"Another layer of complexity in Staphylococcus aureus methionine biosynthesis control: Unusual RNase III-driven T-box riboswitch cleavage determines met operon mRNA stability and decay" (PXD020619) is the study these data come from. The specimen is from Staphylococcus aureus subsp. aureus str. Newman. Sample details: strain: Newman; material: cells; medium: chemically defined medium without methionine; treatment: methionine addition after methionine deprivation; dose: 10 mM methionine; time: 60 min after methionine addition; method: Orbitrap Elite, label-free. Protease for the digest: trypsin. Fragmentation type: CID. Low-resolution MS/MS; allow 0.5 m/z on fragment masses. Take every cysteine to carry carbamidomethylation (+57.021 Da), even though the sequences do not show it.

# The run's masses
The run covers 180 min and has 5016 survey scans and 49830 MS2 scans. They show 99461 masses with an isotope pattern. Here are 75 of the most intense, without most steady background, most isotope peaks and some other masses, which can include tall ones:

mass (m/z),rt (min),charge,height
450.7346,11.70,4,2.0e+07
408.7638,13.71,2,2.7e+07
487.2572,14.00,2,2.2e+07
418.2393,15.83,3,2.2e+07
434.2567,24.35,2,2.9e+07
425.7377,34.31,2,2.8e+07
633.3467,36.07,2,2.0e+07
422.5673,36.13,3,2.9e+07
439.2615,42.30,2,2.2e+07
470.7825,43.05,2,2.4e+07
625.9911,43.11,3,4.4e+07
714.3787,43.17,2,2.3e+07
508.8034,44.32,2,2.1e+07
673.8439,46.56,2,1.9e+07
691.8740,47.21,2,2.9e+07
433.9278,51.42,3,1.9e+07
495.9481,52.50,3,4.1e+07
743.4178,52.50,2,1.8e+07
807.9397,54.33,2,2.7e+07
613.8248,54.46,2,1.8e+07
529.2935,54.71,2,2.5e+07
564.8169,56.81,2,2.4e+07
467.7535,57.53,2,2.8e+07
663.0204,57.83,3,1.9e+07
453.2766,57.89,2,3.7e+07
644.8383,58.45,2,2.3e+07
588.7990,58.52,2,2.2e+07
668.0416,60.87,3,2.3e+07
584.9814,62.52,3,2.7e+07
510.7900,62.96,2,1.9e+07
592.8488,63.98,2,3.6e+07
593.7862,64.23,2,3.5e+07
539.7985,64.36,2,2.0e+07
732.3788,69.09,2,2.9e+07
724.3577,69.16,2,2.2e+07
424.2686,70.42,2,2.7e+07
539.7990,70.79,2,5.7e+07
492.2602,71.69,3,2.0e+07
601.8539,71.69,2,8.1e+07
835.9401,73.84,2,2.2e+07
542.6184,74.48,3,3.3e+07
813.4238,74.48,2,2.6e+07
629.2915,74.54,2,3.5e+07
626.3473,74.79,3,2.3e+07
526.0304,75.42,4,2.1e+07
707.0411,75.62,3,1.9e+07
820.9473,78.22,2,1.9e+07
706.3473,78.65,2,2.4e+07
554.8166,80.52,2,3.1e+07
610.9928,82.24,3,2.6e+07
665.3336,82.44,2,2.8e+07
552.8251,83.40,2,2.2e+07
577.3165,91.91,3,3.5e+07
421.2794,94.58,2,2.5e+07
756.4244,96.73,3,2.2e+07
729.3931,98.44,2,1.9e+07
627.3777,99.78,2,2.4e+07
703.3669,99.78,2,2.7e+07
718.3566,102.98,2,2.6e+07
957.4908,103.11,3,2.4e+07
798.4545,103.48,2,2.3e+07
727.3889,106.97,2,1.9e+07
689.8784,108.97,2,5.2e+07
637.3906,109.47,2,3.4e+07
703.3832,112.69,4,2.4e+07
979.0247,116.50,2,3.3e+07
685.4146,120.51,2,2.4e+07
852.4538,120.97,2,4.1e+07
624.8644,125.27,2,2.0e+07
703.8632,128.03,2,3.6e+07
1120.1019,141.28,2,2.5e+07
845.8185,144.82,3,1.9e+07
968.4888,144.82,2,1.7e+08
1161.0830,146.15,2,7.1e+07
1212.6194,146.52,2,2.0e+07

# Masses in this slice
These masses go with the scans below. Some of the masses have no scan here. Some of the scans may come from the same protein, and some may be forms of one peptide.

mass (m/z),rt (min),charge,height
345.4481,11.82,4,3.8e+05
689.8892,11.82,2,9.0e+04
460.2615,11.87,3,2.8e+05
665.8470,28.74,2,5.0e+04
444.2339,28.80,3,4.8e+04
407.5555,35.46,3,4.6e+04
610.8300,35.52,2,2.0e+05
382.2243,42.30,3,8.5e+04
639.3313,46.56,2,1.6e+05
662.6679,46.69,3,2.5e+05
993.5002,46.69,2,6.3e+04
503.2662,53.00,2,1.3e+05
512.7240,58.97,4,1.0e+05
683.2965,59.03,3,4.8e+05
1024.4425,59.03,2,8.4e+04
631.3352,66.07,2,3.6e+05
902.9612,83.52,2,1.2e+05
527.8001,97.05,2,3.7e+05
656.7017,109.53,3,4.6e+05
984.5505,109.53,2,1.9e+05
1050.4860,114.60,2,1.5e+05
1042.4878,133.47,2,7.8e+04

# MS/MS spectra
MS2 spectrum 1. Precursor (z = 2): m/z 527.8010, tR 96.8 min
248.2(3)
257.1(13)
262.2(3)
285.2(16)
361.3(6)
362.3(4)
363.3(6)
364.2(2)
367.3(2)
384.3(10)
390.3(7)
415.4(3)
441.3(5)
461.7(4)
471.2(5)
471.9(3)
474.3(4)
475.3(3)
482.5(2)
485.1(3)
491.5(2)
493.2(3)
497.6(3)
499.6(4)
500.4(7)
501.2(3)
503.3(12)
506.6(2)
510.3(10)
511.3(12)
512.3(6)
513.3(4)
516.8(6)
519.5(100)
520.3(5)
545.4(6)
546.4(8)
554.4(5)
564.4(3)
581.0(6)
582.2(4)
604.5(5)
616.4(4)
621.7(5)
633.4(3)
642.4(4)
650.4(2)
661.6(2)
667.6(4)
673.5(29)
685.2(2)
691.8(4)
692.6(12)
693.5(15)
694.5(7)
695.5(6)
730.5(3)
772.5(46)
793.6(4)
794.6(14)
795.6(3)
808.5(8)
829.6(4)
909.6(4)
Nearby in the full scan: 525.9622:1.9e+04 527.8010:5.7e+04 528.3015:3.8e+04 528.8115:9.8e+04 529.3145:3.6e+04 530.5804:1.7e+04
Sequences that fit:
1) GGFTFAILTK: firm, 99%
Matched peaks:
248.2,y2
361.3,y3
474.3,y4
545.4,y5
692.6,y6
793.6,y7
262.2,b3
363.3,b4
510.3,b5

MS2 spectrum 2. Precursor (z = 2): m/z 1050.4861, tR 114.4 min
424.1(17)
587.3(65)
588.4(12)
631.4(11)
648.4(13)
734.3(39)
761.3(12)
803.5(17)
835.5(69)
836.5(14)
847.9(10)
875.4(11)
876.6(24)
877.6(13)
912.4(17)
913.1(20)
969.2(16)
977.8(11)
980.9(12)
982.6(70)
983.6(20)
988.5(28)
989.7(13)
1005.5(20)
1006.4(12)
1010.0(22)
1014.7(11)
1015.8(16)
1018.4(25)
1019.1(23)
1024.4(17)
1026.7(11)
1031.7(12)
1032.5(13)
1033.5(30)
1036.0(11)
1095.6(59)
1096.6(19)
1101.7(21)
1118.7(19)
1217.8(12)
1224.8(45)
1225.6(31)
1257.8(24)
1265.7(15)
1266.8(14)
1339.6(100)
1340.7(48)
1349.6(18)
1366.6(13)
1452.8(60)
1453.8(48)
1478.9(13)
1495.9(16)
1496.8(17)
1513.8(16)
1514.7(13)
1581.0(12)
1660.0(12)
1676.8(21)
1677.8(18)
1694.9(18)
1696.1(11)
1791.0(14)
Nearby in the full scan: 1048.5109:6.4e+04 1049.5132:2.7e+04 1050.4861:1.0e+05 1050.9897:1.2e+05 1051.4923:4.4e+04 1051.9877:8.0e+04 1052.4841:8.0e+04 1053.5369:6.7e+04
Sequences that fit:
1) YIENQLDELM(ox)TFYNYK: firm, 99%
Matched peaks:
424.1,y3
587.3,y4
734.3,y5
835.5,y6
982.6,y7
1095.6,y8
1224.8,y9
1339.6,y10
1452.8,y11
1581.0,y12
1694.9,y13
847.9,y13^2
912.4,y14^2
969.2,y15^2
648.4,b5
761.3,b6
876.6,b7
1005.5,b8
1118.7,b9
1265.7,b10
1366.6,b11
1513.8,b12
1676.8,b13
1791.0,b14
631.4,b5-NH3
988.5,b8-NH3
1101.7,b9-NH3
1349.6,b11-NH3
1495.9,b12-H2O
1496.8,b12-NH3
588.4,y4 13C
836.5,y6 13C
877.6,b7 13C
983.6,y7 13C
989.7,b8-NH3 13C
1006.4,b8 13C
1096.6,y8 13C
1225.6,y9 13C
1266.8,b10 13C
1340.7,y10 13C
1453.8,y11 13C
1514.7,b12 13C
1677.8,b13 13C
1696.1,y13 13C

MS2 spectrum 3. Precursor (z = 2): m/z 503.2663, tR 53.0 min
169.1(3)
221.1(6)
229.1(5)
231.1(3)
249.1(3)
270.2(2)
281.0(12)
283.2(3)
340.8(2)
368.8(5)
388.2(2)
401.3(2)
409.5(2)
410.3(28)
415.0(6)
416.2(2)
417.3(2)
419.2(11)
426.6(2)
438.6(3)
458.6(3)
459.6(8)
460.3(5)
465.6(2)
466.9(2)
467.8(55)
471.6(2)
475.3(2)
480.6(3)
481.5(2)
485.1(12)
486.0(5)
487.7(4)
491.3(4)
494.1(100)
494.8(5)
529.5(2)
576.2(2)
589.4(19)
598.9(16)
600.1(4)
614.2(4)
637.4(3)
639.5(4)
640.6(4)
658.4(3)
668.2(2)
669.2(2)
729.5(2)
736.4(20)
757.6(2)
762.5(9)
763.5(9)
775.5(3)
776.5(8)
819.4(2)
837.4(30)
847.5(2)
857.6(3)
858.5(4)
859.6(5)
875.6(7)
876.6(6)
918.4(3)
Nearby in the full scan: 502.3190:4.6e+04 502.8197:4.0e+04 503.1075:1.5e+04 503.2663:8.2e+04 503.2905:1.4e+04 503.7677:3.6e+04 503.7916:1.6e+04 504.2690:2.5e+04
Sequences that fit:
1) APTFEEALK: firm, 99%
Matched peaks:
460.3,y4
589.4,y5
736.4,y6
368.8,y6^2
837.4,y7
419.2,y7^2
467.8,y8^2
169.1,b2
270.2,b3
859.6,b8
819.4,y7-H2O
410.3,y7-H2O^2
494.1,p-H2O^2

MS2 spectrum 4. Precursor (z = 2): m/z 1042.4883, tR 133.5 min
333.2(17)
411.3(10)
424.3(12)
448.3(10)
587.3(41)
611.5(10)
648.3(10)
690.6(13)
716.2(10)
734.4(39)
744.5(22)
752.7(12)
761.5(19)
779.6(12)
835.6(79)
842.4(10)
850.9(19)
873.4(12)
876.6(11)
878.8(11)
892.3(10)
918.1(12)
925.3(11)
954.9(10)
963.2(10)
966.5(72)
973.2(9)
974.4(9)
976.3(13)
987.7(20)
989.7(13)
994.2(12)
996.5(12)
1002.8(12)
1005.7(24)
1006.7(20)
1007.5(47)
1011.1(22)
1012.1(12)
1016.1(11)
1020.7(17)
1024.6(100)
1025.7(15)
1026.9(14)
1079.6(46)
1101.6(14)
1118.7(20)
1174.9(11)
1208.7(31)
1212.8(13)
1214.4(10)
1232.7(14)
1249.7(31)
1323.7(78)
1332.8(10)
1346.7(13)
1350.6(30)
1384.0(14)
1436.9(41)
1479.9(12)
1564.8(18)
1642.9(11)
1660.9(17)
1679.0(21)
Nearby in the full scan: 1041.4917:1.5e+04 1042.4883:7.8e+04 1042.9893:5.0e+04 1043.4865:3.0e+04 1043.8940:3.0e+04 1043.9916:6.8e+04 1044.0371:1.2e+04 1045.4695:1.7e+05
Relative to scan 2, the neutral mass is about 16.00 Da lighter. Recurring here: scan 2's b6, b7, b8, b9, y3, y4, y5 and y6. Shifted by that mass: scan 2's b10 to 1249.7, b11 to 1350.6, b13 to 1660.9, y7 to 966.5, y8 to 1079.6.
Sequences that fit:
1) YIENQLDELMTFYNYK: firm, 99%
Matched peaks:
424.3,y3
587.3,y4
734.4,y5
835.6,y6
966.5,y7
1079.6,y8
1208.7,y9
1323.7,y10
1436.9,y11
1564.8,y12
1679.0,y13
648.3,b5
761.5,b6
876.6,b7
1005.7,b8
1118.7,b9
1249.7,b10
1350.6,b11
1660.9,b13
744.5,b6-NH3
1101.6,b9-NH3
1232.7,b10-NH3
1332.8,b11-H2O
1479.9,b12-H2O
1642.9,b13-H2O

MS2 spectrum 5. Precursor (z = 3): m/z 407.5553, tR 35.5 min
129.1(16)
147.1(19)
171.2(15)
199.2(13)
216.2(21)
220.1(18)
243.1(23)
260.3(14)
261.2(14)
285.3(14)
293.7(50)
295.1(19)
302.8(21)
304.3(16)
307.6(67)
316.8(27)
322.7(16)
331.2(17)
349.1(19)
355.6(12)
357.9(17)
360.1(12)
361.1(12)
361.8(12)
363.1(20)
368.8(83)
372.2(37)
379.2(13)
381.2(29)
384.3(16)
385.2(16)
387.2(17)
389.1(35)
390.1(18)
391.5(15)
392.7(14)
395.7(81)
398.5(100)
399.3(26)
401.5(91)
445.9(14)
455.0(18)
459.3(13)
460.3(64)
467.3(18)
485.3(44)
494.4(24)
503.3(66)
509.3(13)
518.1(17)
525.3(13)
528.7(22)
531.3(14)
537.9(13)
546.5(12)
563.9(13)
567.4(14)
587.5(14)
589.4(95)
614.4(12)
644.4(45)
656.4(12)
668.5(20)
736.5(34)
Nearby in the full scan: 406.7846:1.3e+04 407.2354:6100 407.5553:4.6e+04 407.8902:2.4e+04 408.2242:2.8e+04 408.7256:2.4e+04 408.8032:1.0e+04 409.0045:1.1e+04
Relative to scan 3, the neutral mass is about 215.13 Da heavier. The peaks in common include scan 3's y4, y5, y6 and y6^2. Shifted by that mass: that scan's b2 to 384.3 (b4 here), b3 to 485.3 (b5 here).
Sequences that fit:
1) SKAPTFEEALK: firm, 99%
Matched peaks:
147.1,y1
260.3,y2
331.2,y3
460.3,y4
589.4,y5
295.1,y5^2
736.5,y6
368.8,y6^2
503.3,y9^2
567.4,y10^2
216.2,b2
384.3,b4
485.3,b5
316.8,b6^2
381.2,b7^2
445.9,b8^2
537.9,b10^2
129.1,y1-H2O
199.2,b2-NH3
614.4,b6-H2O
372.2,b7-H2O^2
243.1,b5^2 or y2-NH3

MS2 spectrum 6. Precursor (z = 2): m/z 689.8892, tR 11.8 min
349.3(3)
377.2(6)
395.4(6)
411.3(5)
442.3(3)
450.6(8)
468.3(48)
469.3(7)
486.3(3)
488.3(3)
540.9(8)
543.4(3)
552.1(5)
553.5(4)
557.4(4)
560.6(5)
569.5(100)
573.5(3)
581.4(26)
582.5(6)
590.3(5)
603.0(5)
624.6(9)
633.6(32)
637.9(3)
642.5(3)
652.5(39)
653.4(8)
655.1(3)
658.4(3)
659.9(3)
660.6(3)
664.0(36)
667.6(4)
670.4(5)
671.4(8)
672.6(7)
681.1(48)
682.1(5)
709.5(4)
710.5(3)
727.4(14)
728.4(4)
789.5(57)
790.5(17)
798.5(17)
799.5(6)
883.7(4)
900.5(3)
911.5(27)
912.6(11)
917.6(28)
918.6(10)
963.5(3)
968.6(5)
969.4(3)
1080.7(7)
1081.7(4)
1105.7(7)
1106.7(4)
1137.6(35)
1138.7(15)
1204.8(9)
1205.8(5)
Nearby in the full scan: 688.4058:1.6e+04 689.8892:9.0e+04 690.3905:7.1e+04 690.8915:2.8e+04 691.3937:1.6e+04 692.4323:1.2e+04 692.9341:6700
Sequences that fit:
1) LKGYQHAIGHVR: firm, 99%
Matched peaks:
411.3,y3
468.3,y4
581.4,y5
652.5,y6
789.5,y7
395.4,y7^2
917.6,y8
1080.7,y9
540.9,y9^2
1137.6,y10
569.5,y10^2
633.6,y11^2
590.3,b5
727.4,b6
798.5,b7
911.5,b8
968.6,b9
1105.7,b10
1204.8,b11
900.5,y8-NH3
573.5,b5-NH3
709.5,b6-H2O
681.1,p-H2O^2
469.3,y4 13C
582.5,y5 13C
653.4,y6 13C
728.4,b6 13C
790.5,y7 13C
799.5,b7 13C
912.6,b8 13C
918.6,y8 13C
969.4,b9 13C
1081.7,y9 13C
1106.7,b10 13C
1138.7,y10 13C
1205.8,b11 13C

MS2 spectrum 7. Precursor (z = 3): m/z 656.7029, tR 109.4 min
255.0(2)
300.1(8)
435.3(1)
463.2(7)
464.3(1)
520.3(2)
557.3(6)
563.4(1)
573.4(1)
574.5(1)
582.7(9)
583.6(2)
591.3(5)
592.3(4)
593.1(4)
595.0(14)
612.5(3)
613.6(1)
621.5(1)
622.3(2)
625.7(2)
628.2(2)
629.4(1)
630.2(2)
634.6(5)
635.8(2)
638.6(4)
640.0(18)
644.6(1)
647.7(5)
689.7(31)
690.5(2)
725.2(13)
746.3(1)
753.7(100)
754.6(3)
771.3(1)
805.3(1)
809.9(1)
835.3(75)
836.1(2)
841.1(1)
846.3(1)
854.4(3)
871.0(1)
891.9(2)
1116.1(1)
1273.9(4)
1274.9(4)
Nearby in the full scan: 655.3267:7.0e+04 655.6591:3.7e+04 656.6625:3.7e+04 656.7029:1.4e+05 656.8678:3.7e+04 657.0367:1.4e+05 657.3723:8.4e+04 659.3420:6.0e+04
Sequences that fit:
1) DALYGAVDPNAIRPLVVGK: good, 90%
Matched peaks:
612.5,y6
582.7,y11^2
640.0,y12^2
689.7,y13^2
725.2,y14^2
753.7,y15^2
835.3,y16^2
557.3,y16^3
891.9,y17^2
595.0,y17^3
300.1,b3
463.2,b4
591.3,b6
464.3,b4 13C
613.6,y6 13C

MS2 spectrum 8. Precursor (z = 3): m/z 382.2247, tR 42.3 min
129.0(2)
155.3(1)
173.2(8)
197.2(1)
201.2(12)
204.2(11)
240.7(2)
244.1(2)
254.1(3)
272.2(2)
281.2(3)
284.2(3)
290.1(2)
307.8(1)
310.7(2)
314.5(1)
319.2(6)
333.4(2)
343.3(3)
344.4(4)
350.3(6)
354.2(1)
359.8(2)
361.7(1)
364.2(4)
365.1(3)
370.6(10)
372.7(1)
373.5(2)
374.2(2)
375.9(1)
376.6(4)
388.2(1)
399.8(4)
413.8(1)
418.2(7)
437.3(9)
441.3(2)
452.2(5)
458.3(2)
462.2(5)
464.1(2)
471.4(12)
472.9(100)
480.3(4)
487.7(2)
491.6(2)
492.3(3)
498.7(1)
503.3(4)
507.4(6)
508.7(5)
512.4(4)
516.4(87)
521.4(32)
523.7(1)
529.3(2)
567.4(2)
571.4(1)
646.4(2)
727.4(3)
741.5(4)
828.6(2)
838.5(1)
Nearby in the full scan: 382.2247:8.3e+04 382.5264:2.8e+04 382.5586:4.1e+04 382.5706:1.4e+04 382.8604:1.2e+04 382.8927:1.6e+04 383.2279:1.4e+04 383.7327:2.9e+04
Sequences that fit:
1) LSAVKDIVDGK: firm, 99%
Matched peaks:
204.2,y2
319.2,y3
418.2,y4
437.3,y8^2
472.9,y9^2
516.4,y10^2
201.2,b2
272.2,b3
727.4,b7
364.2,b7^2
471.4,b9^2
254.1,b3-H2O
173.2,a2

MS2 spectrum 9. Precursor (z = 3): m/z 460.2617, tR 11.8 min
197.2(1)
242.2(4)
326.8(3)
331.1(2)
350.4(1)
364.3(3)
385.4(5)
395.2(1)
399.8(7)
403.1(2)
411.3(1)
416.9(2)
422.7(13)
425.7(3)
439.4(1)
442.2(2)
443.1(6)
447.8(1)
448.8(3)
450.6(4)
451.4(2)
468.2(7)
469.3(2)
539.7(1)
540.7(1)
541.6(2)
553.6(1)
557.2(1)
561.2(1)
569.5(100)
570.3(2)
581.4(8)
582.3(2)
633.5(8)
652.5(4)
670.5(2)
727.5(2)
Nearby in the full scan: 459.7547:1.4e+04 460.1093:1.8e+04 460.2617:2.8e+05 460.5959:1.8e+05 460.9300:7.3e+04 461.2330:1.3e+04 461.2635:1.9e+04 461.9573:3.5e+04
The same neutral mass as scan 6, in a different charge state and at about the same time. Recurring here: scan 6's y4, y5, y6, y10^2 and y11^2.
Sequences that fit:
1) LKGYQHAIGHVR: firm, 99%
Matched peaks:
468.2,y4
581.4,y5
652.5,y6
326.8,y6^2
569.5,y10^2
633.5,y11^2
422.7,y11^3
242.2,b2
364.3,b6^2
399.8,b7^2
469.3,y4 13C
582.3,y5 13C

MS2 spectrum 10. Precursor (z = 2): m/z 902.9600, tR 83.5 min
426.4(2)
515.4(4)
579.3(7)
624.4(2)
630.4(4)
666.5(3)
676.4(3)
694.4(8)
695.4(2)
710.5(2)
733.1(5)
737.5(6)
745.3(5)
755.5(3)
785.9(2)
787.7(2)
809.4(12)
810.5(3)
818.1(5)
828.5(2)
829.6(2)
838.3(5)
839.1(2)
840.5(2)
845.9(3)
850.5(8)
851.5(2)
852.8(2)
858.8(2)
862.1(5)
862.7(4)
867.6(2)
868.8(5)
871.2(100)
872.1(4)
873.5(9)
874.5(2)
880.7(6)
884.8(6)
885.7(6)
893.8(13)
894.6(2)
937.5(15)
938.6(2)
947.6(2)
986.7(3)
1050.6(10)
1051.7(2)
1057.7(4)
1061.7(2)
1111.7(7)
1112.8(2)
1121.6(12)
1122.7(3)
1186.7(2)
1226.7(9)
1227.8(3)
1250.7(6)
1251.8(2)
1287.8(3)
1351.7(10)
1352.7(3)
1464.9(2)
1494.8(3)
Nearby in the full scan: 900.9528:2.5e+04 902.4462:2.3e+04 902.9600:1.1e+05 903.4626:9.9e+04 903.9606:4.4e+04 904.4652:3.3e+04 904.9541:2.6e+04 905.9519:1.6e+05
Sequences that fit:
1) GLGLLTEAIKDDQM(ox)ER: firm, 99%
Matched peaks:
579.3,y4
694.4,y5
809.4,y6
937.5,y7
1050.6,y8
1121.6,y9
1250.7,y10
1351.7,y11
1464.9,y12
733.1,y12^2
818.1,y14^2
755.5,b8
1111.7,b11
1226.7,b12
666.5,b7-H2O
737.5,b8-H2O
850.5,b9-H2O
426.4,a5
893.8,p-H2O^2
695.4,y5 13C
810.5,y6 13C
938.6,y7 13C
1051.7,y8 13C
1112.8,b11 13C
1122.7,y9 13C
1227.8,b12 13C
1251.8,y10 13C
1352.7,y11 13C

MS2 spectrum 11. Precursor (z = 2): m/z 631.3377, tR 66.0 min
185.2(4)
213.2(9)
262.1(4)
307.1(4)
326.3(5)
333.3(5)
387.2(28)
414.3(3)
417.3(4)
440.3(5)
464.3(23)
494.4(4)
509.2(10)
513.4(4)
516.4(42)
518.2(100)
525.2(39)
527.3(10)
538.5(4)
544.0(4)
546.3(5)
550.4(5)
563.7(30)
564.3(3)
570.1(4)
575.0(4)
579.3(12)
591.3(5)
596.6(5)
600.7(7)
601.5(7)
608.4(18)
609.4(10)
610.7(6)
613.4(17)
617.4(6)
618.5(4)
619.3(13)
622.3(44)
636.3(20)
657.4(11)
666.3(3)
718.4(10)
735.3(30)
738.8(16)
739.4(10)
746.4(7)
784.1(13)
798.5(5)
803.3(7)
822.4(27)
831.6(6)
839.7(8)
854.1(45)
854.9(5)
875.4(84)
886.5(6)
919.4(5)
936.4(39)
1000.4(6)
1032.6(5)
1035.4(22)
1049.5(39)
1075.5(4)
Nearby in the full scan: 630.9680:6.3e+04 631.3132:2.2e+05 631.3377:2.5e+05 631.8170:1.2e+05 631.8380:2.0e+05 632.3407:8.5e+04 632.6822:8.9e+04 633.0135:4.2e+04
Sequences that fit:
1) LVINSVGDMASR: good, 90%
Matched peaks:
262.1,y2
333.3,y3
464.3,y4
579.3,y5
636.3,y6
735.3,y7
822.4,y8
936.4,y9
1049.5,y10
525.2,y10^2
575.0,y11^2
213.2,b2
326.3,b3
440.3,b4
527.3,b5
798.5,b8
1000.4,b10
619.3,y6-NH3
718.4,y7-NH3
919.4,y9-NH3
1032.6,y10-NH3
516.4,y10-H2O^2
509.2,b5-H2O
608.4,b6-H2O
666.3,b7-NH3
185.2,a2
622.3,p-H2O^2

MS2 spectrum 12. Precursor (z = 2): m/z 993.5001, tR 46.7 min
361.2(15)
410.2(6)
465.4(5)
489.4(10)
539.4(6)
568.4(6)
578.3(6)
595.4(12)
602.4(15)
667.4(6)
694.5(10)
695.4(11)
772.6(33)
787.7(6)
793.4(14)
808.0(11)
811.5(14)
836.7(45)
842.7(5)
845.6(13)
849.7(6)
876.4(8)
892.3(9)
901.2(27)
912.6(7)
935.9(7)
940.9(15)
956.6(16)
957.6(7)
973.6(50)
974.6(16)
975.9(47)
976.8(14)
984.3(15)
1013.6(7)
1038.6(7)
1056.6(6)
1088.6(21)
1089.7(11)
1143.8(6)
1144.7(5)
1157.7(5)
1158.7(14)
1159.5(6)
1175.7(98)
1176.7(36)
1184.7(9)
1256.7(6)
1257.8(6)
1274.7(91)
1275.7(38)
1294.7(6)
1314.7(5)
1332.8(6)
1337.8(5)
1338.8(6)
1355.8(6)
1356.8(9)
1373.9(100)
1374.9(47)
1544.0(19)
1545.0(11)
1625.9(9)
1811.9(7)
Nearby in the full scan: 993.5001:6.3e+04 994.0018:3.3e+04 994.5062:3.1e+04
Sequences that fit:
1) GQEGAGIVVSDQNELKGER: firm, 99%
Matched peaks:
361.2,y3
489.4,y4
602.4,y5
845.6,y7
973.6,y8
1088.6,y9
1175.7,y10
1274.7,y11
1373.9,y12
1544.0,y14
772.6,y14^2
808.0,y15^2
836.7,y16^2
901.2,y17^2
811.5,b9
1013.6,b11
1625.9,b16
1811.9,b18
1157.7,y10-H2O
1158.7,y10-NH3
1256.7,y11-H2O
1257.8,y11-NH3
1355.8,y12-H2O
892.3,y17-H2O^2
595.4,b7-H2O
694.5,b8-H2O
695.4,b8-NH3
793.4,b9-H2O
1356.8,y12-NH3 or a14
974.6,y8 13C
1089.7,y9 13C
1159.5,y10-NH3 13C
1176.7,y10 13C
1275.7,y11 13C
1374.9,y12 13C
1545.0,y14 13C

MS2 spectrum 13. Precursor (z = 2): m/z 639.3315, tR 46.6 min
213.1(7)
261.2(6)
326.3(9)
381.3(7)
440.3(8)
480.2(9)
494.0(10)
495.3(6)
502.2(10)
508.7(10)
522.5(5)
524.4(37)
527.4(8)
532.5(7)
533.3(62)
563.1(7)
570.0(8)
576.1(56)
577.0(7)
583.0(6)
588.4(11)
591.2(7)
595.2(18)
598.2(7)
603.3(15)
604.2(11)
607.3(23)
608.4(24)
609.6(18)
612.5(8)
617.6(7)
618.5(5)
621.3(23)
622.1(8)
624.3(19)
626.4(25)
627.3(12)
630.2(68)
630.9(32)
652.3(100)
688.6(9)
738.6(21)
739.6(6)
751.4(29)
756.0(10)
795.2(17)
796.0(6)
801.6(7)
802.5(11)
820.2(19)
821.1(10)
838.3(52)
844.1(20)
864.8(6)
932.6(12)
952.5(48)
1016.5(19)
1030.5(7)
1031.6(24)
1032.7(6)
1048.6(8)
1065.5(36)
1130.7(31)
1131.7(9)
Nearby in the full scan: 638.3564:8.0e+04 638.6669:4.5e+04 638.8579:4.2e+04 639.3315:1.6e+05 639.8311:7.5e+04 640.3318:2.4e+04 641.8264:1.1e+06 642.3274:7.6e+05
Against scan 11, this peptide measures about 15.99 Da heavier. Recurring here: scan 11's b2, b3, b4 and b5. Shifted by that mass: that scan's b10 to 1016.5, y4 to 480.2, y5 to 595.2, y6 to 652.3, y7 to 751.4.
Sequences that fit:
1) LVINSVGDM(ox)ASR: firm, 99%
Matched peaks:
480.2,y4
595.2,y5
652.3,y6
751.4,y7
838.3,y8
952.5,y9
1065.5,y10
533.3,y10^2
583.0,y11^2
213.1,b2
326.3,b3
440.3,b4
527.4,b5
626.4,b6
1016.5,b10
1048.6,y10-NH3
524.4,y10-H2O^2
608.4,b6-H2O
630.2,p-H2O^2
627.3,b6 13C

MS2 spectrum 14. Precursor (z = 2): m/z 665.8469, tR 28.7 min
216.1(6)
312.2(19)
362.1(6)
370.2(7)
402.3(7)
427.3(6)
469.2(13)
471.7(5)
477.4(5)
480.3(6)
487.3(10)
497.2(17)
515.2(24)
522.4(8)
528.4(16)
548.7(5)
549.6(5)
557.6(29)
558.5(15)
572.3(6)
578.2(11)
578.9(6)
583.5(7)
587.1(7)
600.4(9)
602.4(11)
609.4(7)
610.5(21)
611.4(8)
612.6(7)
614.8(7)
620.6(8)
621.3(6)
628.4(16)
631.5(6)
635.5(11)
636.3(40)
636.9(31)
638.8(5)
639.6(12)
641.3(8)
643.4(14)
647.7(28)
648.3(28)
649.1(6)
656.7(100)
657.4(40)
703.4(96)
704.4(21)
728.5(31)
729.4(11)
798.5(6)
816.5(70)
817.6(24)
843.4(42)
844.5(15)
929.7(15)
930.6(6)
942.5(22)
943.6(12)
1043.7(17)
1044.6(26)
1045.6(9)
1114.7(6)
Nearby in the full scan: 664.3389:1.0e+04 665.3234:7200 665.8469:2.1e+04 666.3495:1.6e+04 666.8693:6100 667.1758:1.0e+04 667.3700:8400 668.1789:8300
Sequences that fit:
1) GTQDILPEDSKK: firm, 99%
Matched peaks:
362.1,y3
477.4,y4
703.4,y6
816.5,y7
929.7,y8
1044.6,y9
587.1,y10^2
402.3,b4
515.2,b5
628.4,b6
798.5,y7-H2O
487.3,a5
600.4,a6
656.7,p-H2O^2
704.4,y6 13C
817.6,y7 13C
930.6,y8 13C
1045.6,y9 13C

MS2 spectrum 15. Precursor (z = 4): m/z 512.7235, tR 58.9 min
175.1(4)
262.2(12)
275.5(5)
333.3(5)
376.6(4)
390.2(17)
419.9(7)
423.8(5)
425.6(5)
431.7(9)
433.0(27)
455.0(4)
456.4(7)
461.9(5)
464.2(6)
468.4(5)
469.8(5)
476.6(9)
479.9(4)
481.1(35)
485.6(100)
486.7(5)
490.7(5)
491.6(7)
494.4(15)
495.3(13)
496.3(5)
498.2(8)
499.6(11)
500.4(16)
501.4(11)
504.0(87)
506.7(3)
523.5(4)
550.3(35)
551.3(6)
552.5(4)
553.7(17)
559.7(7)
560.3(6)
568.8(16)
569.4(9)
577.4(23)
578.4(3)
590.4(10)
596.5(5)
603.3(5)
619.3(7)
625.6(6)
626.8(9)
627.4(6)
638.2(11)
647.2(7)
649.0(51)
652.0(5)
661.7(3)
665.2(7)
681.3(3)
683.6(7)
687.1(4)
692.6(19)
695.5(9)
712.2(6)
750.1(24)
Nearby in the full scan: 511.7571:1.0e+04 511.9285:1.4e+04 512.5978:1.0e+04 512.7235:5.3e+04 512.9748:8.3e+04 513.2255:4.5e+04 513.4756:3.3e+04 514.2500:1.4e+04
Sequences that fit:
1) HFEPVIHEFCSDCQSR: firm, 99%
Matched peaks:
175.1,y1
262.2,y2
390.2,y3
550.3,y4
665.2,y5
568.8,b9^2
649.0,b10^2
692.6,b11^2
750.1,b12^2
500.4,b12^3
553.7,b13^3
551.3,y4 13C

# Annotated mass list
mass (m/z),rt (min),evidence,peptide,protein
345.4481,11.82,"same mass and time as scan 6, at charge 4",LKGYQHAIGHVR,purF
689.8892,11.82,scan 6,LKGYQHAIGHVR,purF
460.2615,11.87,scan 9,LKGYQHAIGHVR,purF
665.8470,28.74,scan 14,GTQDILPEDSKK,hisS
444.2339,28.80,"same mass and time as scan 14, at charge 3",GTQDILPEDSKK,hisS
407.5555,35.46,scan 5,SKAPTFEEALK,purF
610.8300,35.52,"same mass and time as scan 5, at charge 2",SKAPTFEEALK,purF
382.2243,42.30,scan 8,LSAVKDIVDGK,purF
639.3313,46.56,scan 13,LVINSVGDM(ox)ASR,hisS
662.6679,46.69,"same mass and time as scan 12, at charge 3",GQEGAGIVVSDQNELKGER,purF
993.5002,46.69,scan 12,GQEGAGIVVSDQNELKGER,purF
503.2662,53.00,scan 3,APTFEEALK,purF
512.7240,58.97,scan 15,HFEPVIHEFCSDCQSR,hisS
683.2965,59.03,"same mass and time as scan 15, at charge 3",HFEPVIHEFCSDCQSR,hisS
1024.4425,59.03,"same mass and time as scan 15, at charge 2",HFEPVIHEFCSDCQSR,hisS
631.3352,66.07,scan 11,LVINSVGDMASR,hisS
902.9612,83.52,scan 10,GLGLLTEAIKDDQM(ox)ER,a variant or close relative of purF
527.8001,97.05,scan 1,GGFTFAILTK,purF
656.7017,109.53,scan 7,DALYGAVDPNAIRPLVVGK,purF
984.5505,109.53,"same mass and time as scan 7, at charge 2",DALYGAVDPNAIRPLVVGK,purF
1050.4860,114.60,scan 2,YIENQLDELM(ox)TFYNYK,hisS
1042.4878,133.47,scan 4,YIENQLDELMTFYNYK,hisS

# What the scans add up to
- Scans 1, 3, 5, 6, 7, 8, 9, 10 and 12: 8 peptides of Amidophosphoribosyltransferase (purF, P65831) or of its close relatives.
- Scans 2, 4, 11, 13, 14 and 15: 4 peptides of Histidine--tRNA ligase (hisS, A6QHH3). These scans cover residues 7-18, 21-36, 161-172 and 182-197 of its 420 residues.